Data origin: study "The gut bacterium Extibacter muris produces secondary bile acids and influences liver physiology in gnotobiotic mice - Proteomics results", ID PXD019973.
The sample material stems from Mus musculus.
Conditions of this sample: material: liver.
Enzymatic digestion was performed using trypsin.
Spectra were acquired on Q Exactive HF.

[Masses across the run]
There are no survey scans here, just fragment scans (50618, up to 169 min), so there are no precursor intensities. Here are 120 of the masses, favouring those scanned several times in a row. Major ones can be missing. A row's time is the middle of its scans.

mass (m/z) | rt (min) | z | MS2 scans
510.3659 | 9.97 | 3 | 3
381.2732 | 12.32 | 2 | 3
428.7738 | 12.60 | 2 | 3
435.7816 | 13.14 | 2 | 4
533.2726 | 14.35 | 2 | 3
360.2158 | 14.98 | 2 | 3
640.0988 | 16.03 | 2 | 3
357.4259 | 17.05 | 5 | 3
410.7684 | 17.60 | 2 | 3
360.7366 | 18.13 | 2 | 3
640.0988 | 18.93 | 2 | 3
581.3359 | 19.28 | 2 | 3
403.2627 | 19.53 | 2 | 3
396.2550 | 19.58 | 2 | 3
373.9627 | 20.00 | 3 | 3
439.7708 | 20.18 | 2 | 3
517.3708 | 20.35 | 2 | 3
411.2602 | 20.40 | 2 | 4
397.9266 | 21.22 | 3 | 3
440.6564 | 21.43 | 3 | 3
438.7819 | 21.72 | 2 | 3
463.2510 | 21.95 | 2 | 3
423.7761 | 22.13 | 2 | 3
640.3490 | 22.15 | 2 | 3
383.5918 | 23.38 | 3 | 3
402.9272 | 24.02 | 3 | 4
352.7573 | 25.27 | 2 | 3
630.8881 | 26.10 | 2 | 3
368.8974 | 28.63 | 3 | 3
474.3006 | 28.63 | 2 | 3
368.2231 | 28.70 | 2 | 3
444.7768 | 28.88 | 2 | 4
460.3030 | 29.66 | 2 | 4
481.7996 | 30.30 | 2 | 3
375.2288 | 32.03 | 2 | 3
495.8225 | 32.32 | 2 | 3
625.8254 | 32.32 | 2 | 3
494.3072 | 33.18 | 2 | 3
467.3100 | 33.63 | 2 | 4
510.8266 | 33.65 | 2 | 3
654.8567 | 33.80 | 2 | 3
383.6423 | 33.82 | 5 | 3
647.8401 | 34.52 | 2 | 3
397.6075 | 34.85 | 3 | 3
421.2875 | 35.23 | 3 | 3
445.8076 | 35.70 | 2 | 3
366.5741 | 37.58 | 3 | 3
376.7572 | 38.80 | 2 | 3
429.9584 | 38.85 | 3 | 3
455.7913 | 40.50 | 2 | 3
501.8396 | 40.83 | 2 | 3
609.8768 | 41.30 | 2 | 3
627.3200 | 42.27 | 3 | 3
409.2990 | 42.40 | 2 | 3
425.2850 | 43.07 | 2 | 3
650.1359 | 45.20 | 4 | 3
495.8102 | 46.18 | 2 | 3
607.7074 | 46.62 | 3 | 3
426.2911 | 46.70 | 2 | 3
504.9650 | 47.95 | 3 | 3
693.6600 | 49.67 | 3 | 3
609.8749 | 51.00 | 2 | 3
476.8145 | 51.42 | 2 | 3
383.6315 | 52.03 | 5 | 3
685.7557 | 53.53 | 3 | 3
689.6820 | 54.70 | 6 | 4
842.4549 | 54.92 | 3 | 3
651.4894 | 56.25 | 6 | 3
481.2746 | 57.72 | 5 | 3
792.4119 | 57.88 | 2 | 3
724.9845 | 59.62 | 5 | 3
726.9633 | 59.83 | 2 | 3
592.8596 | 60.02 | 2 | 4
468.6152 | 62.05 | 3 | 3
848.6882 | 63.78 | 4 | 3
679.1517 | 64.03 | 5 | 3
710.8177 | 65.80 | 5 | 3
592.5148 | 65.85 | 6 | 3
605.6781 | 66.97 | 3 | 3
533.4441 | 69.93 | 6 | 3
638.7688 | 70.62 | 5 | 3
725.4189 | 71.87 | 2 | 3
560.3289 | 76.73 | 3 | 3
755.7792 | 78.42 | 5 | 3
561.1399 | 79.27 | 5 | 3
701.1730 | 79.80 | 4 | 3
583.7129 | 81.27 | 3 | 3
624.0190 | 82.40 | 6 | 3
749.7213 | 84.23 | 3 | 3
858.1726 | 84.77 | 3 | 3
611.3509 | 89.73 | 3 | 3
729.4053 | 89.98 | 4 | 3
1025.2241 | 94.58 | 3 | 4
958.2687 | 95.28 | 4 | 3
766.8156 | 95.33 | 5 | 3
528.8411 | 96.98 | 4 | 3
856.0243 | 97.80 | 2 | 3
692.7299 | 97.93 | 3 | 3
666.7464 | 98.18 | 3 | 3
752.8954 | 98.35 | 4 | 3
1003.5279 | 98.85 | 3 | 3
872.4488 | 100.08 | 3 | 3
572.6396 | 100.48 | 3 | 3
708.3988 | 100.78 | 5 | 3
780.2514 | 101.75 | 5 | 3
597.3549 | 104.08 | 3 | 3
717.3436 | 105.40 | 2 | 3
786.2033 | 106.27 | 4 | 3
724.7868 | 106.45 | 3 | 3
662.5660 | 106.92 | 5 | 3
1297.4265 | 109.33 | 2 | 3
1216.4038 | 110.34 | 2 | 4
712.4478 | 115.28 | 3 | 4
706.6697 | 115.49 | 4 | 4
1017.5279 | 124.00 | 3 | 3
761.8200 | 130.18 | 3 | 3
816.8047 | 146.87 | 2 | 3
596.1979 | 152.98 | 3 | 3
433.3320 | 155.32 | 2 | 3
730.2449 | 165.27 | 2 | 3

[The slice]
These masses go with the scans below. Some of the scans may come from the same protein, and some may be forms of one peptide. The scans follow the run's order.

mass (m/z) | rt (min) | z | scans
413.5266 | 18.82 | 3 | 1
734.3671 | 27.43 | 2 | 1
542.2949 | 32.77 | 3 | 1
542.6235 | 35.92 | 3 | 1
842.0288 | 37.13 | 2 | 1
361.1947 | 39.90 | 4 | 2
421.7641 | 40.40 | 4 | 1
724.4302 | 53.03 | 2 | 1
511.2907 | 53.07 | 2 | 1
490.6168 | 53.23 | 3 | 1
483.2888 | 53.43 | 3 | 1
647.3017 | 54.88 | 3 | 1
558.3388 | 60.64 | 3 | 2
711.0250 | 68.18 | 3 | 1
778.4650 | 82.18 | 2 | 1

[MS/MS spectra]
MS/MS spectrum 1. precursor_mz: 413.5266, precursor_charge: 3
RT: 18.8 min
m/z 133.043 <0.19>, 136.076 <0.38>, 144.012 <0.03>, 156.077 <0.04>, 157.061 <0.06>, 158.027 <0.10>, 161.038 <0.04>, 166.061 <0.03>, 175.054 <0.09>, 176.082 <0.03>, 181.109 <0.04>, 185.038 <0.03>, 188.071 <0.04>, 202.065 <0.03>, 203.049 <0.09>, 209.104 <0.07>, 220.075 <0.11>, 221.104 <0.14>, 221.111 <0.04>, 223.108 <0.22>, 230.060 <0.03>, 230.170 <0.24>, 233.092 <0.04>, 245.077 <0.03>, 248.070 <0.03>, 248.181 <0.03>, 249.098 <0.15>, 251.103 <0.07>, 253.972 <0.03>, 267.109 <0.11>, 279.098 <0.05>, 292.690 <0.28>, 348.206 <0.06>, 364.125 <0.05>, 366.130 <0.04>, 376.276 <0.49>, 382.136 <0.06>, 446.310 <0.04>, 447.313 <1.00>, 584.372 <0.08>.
Sequence: C(cam)SYDEHAK(tmt)
Probability: 95%
Source protein: Albumin (Alb, P07724)
Labelled peaks:
133.04 a1
136.08 Imm-Y
181.11 internal HA-28
209.10 internal HA
220.08 a2
223.11 internal SY-28
230.06 b2-18
230.17 tag ion
233.09 internal SY-18
245.08 internal DE
248.07 b2
249.10 internal EH-18
251.10 internal SY
267.11 internal EH
279.10 internal YD
292.69 y3^2
348.21 y4-18^2
364.13 internal DEH-18
366.13 internal SYD
376.28 y1
382.14 internal DEH
447.31 y2
584.37 y3

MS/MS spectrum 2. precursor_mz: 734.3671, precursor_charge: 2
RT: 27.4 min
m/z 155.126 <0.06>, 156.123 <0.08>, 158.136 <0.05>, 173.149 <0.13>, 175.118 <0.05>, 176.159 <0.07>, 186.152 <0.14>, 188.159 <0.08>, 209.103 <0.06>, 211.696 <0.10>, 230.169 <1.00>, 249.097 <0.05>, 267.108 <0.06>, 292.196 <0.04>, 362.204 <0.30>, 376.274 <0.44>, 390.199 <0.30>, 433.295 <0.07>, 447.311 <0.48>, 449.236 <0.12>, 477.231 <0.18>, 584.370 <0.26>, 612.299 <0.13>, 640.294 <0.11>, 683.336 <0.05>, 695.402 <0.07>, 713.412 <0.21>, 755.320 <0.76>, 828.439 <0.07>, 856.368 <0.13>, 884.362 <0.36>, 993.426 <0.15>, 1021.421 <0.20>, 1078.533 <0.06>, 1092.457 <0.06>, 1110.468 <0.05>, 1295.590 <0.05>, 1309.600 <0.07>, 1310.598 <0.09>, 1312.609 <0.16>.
Relative to scan 1, this peptide measures about 229.16 Da heavier. Shared peaks include scan 1's y1, y2 and y3. Moved by the same mass: that scan's b2 to 477.23.
Sequence: (tmt)-C(cam)SYDEHAK(tmt)
Probability: 99%
Source protein: Albumin (Alb, P07724)
Labelled peaks:
209.10 internal HA
230.17 tag ion
249.10 internal EH-18
267.11 internal EH
362.20 a1
376.27 y1
390.20 b1
447.31 y2
449.24 a2
477.23 b2
584.37 y3
612.30 a3
640.29 b3
695.40 y4-18
713.41 y4
755.32 b4
828.44 y5
856.37 a5
884.36 b5
993.43 a6
1021.42 b6
1078.53 y7
1092.46 b7

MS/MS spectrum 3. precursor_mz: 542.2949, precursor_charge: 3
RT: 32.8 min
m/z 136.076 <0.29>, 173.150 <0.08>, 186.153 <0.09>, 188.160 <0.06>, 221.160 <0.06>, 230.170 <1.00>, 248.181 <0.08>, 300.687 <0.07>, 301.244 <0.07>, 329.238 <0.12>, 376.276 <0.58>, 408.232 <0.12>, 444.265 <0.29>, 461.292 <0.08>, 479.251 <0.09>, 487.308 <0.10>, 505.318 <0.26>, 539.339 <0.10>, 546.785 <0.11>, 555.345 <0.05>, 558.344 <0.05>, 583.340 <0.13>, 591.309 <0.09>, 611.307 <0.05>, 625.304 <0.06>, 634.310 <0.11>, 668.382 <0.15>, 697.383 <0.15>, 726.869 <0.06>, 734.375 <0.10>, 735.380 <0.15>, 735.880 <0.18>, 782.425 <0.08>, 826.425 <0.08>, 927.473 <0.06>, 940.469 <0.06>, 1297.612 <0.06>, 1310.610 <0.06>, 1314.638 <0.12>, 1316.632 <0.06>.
Sequence: (tmt)-VDRNENYEK(tmt)
Probability: 99%
Source protein: Fatty acid-binding protein, intestinal (Fabp2, P55050)
Labelled peaks:
136.08 Imm-Y
230.17 tag ion
300.69 b3^2
301.24 a1
329.24 b1
376.28 y1
444.27 b2
479.25 b6^2
487.31 y2-18
505.32 y2
583.34 b3-17
591.31 y7^2
625.30 b8^2
668.38 y3
697.38 b4-17
782.43 y4
826.43 b5-17
940.47 b6-17

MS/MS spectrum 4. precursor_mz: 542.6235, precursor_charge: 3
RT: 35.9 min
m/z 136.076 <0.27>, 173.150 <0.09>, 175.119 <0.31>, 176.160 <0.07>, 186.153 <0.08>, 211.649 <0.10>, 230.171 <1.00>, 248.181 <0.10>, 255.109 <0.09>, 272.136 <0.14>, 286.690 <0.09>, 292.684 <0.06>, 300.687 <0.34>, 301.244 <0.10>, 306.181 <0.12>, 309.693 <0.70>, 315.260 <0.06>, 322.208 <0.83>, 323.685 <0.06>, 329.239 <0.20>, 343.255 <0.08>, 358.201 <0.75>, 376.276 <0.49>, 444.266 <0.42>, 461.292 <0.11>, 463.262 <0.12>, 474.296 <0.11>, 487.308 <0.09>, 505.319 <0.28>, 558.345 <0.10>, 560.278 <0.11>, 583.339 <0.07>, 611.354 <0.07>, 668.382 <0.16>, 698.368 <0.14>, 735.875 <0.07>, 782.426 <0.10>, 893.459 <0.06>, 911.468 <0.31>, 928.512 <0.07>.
Against scan 3, this peptide measures about 0.99 Da heavier. Shared peaks include that scan's b1, b2, b3^2, y1, y2, y3 and y4.
Sequence: (tmt)-VDRN(deam)ENYEK(tmt)
Probability: 99%
Source protein: Fatty acid-binding protein, intestinal (Fabp2, P55050)
Labelled peaks:
136.08 Imm-Y
230.17 tag ion
272.14 internal DR
300.69 b3^2
301.24 a1
329.24 b1
358.20 b4^2
376.28 y1
444.27 b2
487.31 y2-18
505.32 y2
583.34 b3-17
668.38 y3
698.37 b4-17
782.43 y4
893.46 y5-18
911.47 y5

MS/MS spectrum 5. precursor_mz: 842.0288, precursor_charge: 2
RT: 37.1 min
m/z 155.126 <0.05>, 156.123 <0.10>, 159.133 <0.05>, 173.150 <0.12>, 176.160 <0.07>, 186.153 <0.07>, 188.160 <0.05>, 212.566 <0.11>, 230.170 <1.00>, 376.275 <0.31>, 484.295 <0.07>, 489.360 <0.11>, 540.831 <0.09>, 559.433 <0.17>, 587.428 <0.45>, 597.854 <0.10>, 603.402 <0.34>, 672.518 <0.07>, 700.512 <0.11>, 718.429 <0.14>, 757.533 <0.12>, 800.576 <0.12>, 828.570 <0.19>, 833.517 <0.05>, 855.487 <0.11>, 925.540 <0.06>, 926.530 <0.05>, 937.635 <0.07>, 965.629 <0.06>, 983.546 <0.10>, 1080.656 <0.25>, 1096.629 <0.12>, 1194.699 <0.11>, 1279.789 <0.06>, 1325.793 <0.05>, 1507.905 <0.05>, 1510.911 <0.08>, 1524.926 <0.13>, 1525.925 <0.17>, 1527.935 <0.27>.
Sequence: (tmt)-K(tmt)LGAHDNLK(tmt)
Probability: 99%
Source protein: Fatty acid-binding protein, intestinal (Fabp2, P55050)
Labelled peaks:
230.17 tag ion
376.28 y1
489.36 y2
540.83 b6^2
559.43 a1
587.43 b1
597.85 b7^2
603.40 y3
672.52 a2
700.51 b2
718.43 y4
757.53 b3
800.58 a4
828.57 b4
833.52 prec-17^2
855.49 y5
926.53 y6
937.64 a5
965.63 b5
983.55 y7
1080.66 b6
1096.63 y8
1194.70 b7

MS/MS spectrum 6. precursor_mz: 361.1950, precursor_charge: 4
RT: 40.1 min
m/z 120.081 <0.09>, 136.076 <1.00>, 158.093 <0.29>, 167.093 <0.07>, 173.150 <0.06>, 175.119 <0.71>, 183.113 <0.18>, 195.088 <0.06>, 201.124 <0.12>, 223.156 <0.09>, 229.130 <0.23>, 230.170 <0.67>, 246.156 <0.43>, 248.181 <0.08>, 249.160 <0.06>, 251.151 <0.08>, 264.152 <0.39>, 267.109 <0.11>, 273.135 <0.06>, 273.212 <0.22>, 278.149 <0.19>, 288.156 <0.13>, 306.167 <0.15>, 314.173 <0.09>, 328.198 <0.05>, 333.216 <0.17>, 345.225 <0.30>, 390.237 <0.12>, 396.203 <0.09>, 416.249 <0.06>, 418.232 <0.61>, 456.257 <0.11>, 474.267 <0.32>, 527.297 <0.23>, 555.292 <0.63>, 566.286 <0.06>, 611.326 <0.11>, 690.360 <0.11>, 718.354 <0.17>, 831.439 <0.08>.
Sequence: (tmt)-MGHYLHEVAR
Probability: 99%
Source protein: Albumin (Alb, P07724)
Labelled peaks:
136.08 Imm-Y
158.09 y1-17
167.09 internal GH-28
175.12 y1
195.09 internal GH
223.16 internal LH-28
229.13 y2-17
230.17 tag ion
246.16 y2
251.15 internal LH
267.11 internal HE
278.15 b3^2
306.17 y5^2
328.20 y3-17
333.22 a1
345.23 y3
390.24 a2
418.23 b2
456.26 y4-18
474.27 y4
527.30 a3
555.29 b3
611.33 y5
690.36 a4
718.35 b4
831.44 b5

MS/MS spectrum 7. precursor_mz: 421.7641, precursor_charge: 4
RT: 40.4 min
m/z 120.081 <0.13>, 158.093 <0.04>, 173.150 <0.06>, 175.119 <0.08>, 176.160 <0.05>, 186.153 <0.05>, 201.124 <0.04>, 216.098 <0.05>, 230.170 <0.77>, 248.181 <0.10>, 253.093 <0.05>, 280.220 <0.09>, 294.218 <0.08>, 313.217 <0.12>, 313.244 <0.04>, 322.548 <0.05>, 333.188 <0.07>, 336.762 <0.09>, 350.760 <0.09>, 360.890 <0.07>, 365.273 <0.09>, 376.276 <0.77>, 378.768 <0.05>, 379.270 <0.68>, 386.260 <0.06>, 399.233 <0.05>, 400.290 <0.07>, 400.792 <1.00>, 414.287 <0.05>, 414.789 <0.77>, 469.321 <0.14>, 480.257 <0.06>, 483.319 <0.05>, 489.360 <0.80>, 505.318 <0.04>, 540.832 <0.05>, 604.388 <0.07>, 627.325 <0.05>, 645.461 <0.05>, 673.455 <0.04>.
Relative to scan 5, the neutral mass is about 0.98 Da heavier. The peaks in common include that scan's b6^2, y1 and y2. Moved by the same mass: that scan's y3 to 604.39.
Sequence: (tmt)-K(tmt)LGAHDN(deam)LK(tmt)
Probability: 99%
Source protein: Fatty acid-binding protein, intestinal (Fabp2, P55050)
Labelled peaks:
230.17 tag ion
253.09 internal HD
294.22 b1^2
322.55 b5^3
350.76 b2^2
360.89 b6^3
376.28 y1
379.27 b3^2
399.23 b7^3
414.79 b4^2
483.32 b5^2
489.36 y2
540.83 b6^2
604.39 y3

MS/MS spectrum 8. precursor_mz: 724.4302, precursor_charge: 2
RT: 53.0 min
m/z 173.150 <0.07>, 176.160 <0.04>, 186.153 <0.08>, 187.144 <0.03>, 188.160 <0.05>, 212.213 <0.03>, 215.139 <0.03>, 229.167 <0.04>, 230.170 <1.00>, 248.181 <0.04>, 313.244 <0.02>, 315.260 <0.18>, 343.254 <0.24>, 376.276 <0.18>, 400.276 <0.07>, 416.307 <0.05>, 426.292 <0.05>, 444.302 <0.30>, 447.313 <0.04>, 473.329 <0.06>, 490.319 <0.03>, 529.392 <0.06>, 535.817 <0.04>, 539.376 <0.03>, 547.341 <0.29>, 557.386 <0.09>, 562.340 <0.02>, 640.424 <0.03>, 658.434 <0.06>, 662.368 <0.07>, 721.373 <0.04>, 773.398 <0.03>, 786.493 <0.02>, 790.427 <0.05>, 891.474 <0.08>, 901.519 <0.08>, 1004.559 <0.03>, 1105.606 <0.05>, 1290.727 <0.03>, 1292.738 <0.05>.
Sequence: (tmt)-LTITQDGNK(tmt)
Probability: 99%
Source protein: Fatty acid-binding protein, intestinal (Fabp2, P55050)
Labelled peaks:
187.14 internal TI-28
215.14 internal TI
230.17 tag ion
315.26 a1
343.25 b1
376.28 y1
416.31 a2
426.29 b2-18
444.30 b2
490.32 y2
529.39 a3
539.38 b3-18
547.34 y3
557.39 b3
640.42 b4-18
658.43 b4
662.37 y4
773.40 y5-17
786.49 b5
790.43 y5
891.47 y6
901.52 b6
1004.56 y7
1105.61 y8

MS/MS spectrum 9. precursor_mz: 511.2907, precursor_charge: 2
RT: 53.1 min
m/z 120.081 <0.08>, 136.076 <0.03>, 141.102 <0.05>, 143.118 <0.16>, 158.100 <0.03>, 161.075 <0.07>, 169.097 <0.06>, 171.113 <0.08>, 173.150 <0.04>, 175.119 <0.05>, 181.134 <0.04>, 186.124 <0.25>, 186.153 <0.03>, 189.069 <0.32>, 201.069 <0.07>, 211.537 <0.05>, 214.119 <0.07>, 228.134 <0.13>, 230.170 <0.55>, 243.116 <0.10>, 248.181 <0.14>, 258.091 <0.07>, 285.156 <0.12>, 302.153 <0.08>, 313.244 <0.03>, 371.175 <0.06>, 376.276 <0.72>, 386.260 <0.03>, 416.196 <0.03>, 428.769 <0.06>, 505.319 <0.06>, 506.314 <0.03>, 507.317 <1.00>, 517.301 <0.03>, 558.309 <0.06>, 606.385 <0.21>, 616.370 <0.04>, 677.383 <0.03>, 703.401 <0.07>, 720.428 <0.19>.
Sequence: MGINVMK(tmt)
Probability: 98%
Source protein: Fatty acid-binding protein, intestinal (Fabp2, P55050)
Labelled peaks:
143.12 internal GI-28
161.08 a2
171.11 internal GI
186.12 internal NV-28
189.07 b2
214.12 internal NV
228.13 internal IN
230.17 tag ion
285.16 internal GIN
302.15 b3
376.28 y1
416.20 b4
507.32 y2
606.39 y3
703.40 y4-17
720.43 y4

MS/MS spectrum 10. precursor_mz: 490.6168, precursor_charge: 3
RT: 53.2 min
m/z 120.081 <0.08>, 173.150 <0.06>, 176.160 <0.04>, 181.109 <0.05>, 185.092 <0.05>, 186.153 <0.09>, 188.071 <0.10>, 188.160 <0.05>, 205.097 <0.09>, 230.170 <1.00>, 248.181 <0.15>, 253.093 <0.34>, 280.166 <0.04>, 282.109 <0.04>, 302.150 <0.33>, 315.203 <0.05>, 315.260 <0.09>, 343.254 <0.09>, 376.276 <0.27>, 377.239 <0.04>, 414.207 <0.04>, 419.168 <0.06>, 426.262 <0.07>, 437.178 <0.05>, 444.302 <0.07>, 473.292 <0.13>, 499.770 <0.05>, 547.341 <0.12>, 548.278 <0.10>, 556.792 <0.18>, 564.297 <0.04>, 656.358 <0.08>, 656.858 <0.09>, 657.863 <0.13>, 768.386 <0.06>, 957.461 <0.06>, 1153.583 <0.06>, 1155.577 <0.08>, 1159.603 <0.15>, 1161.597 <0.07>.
Compared with scan 8, this peptide measures about 21.98 Da heavier. Recurring here: that scan's b1, b2, y1 and y3.
Sequence: (tmt)-LTITQDGNK(tmt) + a sodium ion in place of a proton (+21.982 Da) (site open)
Probability: 90%
Source protein: Fatty acid-binding protein, intestinal (Fabp2, P55050)
Labelled peaks:
230.17 tag ion
315.26 a1
343.25 b1
376.28 y1
444.30 b2
473.29 y2-17
547.34 y3
564.30 y8^2

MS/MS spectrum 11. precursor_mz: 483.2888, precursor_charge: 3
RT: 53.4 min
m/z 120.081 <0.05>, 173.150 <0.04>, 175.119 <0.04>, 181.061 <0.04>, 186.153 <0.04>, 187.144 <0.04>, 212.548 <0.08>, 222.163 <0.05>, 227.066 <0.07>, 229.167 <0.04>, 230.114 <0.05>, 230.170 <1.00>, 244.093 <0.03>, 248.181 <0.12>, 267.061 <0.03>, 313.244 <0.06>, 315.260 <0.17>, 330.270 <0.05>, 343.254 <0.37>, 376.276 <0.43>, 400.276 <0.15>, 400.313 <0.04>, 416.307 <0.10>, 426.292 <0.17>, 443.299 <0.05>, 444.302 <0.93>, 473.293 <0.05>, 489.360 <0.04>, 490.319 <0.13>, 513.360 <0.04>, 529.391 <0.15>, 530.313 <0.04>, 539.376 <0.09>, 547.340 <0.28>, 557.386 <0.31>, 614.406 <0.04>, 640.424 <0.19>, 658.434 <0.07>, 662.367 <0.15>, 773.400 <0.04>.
Same neutral mass as scan 8, in a different charge state and at about the same time. The peaks in common include scan 8's b1, b2, b3, b4, y1, y2, y3 and y4.
Sequence: (tmt)-LTITQDGNK(tmt)
Probability: 99%
Source protein: Fatty acid-binding protein, intestinal (Fabp2, P55050)
Labelled peaks:
230.11 internal TQ
230.17 tag ion
244.09 internal QD
315.26 a1
343.25 b1
376.28 y1
416.31 a2
426.29 b2-18
444.30 b2
473.29 y2-17
490.32 y2
529.39 a3
530.31 y3-17
539.38 b3-18
547.34 y3
557.39 b3
640.42 b4-18
658.43 b4
662.37 y4
773.40 y5-17

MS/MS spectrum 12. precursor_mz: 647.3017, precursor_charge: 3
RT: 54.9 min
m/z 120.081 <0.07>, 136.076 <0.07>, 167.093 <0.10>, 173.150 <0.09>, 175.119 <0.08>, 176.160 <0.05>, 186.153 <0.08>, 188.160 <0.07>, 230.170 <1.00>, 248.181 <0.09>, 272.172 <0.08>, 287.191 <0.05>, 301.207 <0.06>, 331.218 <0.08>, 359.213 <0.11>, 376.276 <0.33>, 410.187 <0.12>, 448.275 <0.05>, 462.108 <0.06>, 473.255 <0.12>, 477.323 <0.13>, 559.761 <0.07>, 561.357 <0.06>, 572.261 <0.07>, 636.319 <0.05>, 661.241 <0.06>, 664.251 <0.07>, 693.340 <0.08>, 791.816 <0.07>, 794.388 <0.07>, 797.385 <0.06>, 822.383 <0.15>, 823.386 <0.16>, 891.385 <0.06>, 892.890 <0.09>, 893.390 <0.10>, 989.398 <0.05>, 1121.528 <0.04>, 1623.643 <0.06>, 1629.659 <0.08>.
Sequence: (tmt)-ENYGELADC(cam)C(cam)TK(tmt) with a sodium ion in place of a proton (+21.982 Da); the site is not settled
Probability: 90%
Source protein: Albumin (Alb, P07724)
Labelled peaks:
136.08 Imm-Y
230.17 tag ion
331.22 a1
359.21 b1
376.28 y1
473.26 b2
477.32 y2
559.76 y7^2
636.32 b3
693.34 b4
794.39 a5
797.39 y4
822.38 b5
823.39 b5 iso1

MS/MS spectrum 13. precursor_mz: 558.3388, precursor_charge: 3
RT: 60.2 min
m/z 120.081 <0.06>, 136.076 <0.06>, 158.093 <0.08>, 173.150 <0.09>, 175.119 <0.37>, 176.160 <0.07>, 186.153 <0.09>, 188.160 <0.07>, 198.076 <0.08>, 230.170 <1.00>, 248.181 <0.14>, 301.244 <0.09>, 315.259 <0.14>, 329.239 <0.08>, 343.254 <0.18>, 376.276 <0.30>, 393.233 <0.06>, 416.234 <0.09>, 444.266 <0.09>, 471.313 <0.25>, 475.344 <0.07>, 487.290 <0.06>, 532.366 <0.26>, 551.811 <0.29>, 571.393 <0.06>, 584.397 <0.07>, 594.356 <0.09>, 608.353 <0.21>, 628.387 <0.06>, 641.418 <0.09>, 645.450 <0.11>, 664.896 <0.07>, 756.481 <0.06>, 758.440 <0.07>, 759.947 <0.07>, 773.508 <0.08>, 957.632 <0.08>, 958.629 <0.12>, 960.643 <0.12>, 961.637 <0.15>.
Sequence: (tmt)-VDN(deam)GK(tmt)ELIAVR
Probability: 95%
Source protein: Fatty acid-binding protein, intestinal (Fabp2, P55050)
Labelled peaks:
158.09 y1-17
175.12 y1
230.17 tag ion
301.24 a1
329.24 b1
444.27 b2
487.29 b5^2
551.81 b6^2
571.39 y5
608.35 b7^2
664.90 b8^2

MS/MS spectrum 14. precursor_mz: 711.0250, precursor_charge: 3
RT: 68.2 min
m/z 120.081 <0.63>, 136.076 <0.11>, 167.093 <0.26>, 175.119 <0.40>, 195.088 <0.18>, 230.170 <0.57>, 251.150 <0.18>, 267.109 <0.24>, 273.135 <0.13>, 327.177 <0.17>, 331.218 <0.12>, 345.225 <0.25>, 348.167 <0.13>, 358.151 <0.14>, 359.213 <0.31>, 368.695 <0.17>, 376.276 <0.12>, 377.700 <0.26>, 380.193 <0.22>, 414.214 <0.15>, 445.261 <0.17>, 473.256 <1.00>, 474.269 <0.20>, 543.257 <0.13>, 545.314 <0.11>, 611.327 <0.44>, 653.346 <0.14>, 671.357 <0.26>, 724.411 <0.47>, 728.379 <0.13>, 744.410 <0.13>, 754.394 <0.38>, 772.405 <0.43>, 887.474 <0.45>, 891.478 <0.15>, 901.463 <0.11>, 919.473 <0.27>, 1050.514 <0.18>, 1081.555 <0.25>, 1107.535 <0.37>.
Against scan 6, this peptide measures about 689.30 Da heavier. Shared peaks include that scan's y1, y3, y4 and y5. Moved by the same mass: that scan's b2 to 1107.54 (b8 here).
Sequence: (tmt)-ENPTTFMGHYLHEVAR
Probability: 99%
Source protein: Albumin (Alb, P07724)
Labelled peaks:
120.08 Imm-F
136.08 Imm-Y
167.09 internal GH-28
175.12 y1
195.09 internal GH
230.17 tag ion
251.15 internal LH
267.11 internal HE
331.22 a1
345.23 y3
358.15 internal GHY
359.21 b1
380.19 internal LHE
414.21 internal HYL
445.26 a2
473.26 b2
474.27 y4
543.26 internal YLHE
611.33 y5
653.35 b4-18
671.36 b4
724.41 y6
744.41 a5
754.39 b5-18
772.41 b5
887.47 y7
891.48 a6
901.46 b6-18
919.47 b6
1050.51 b7
1081.56 y9
1107.54 b8

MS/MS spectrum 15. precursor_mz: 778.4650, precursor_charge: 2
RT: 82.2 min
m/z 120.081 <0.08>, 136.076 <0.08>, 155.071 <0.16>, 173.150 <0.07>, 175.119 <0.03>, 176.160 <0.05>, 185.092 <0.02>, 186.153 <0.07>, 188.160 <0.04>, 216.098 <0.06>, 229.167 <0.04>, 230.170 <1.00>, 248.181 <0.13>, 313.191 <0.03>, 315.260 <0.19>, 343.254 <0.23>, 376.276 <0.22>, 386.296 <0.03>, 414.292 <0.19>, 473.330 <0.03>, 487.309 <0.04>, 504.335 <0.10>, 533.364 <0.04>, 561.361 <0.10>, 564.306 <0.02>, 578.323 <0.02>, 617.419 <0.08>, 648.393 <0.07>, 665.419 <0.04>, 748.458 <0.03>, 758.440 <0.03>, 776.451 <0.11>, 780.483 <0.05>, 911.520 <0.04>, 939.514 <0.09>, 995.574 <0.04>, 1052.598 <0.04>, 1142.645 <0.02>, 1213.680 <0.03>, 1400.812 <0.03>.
Sequence: (tmt)-IAFSQYLQK(tmt)
Probability: 99%
Source protein: Albumin (Alb, P07724)
Labelled peaks:
120.08 Imm-F
136.08 Imm-Y
216.10 internal SQ
230.17 tag ion
315.26 a1
343.25 b1
376.28 y1
386.30 a2
414.29 b2
487.31 y2-17
504.34 y2
533.36 a3
561.36 b3
617.42 y3
648.39 b4
748.46 a5
758.44 b5-18
776.45 b5
780.48 y4
911.52 a6
939.51 b6
995.57 y6
1052.60 b7
1142.65 y7
1213.68 y8

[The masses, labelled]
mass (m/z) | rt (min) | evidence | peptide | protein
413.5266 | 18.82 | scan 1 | C(cam)SYDEHAK(tmt) | Alb
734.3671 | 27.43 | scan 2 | (tmt)-C(cam)SYDEHAK(tmt) | Alb
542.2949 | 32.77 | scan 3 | (tmt)-VDRNENYEK(tmt) | Fabp2
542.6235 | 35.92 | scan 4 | (tmt)-VDRN(deam)ENYEK(tmt) | Fabp2
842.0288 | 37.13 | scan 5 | (tmt)-K(tmt)LGAHDNLK(tmt) | Fabp2
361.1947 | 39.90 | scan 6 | (tmt)-MGHYLHEVAR | Alb
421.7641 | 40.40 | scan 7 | (tmt)-K(tmt)LGAHDN(deam)LK(tmt) | Fabp2
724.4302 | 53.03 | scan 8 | (tmt)-LTITQDGNK(tmt) | Fabp2
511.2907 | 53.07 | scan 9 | MGINVMK(tmt) | Fabp2
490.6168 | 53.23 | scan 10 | (tmt)-LTITQDGNK(tmt) with a sodium ion in place of a proton (+21.982 Da); the site is not settled | Fabp2
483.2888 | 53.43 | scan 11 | (tmt)-LTITQDGNK(tmt) | Fabp2
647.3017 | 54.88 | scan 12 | (tmt)-ENYGELADC(cam)C(cam)TK(tmt) and a sodium ion in place of a proton (+21.982 Da), position not fixed by the fragments | Alb
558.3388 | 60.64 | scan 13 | (tmt)-VDN(deam)GK(tmt)ELIAVR | Fabp2
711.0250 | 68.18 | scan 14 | (tmt)-ENPTTFMGHYLHEVAR | Alb
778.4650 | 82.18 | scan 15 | (tmt)-IAFSQYLQK(tmt) | Alb

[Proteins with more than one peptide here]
- Scans 1, 2, 6, 12, 14 and 15: 5 peptides of Albumin (Alb, P07724). These scans cover residues 49-65, 106-117 and 153-168 of its 608 residues.
- Scans 3, 4, 5, 7, 8, 9, 10, 11 and 13: 5 peptides of Fatty acid-binding protein, intestinal (Fabp2, P55050). These scans cover residues 9-17, 22-28, 30-47 and 97-107 of its 132 residues.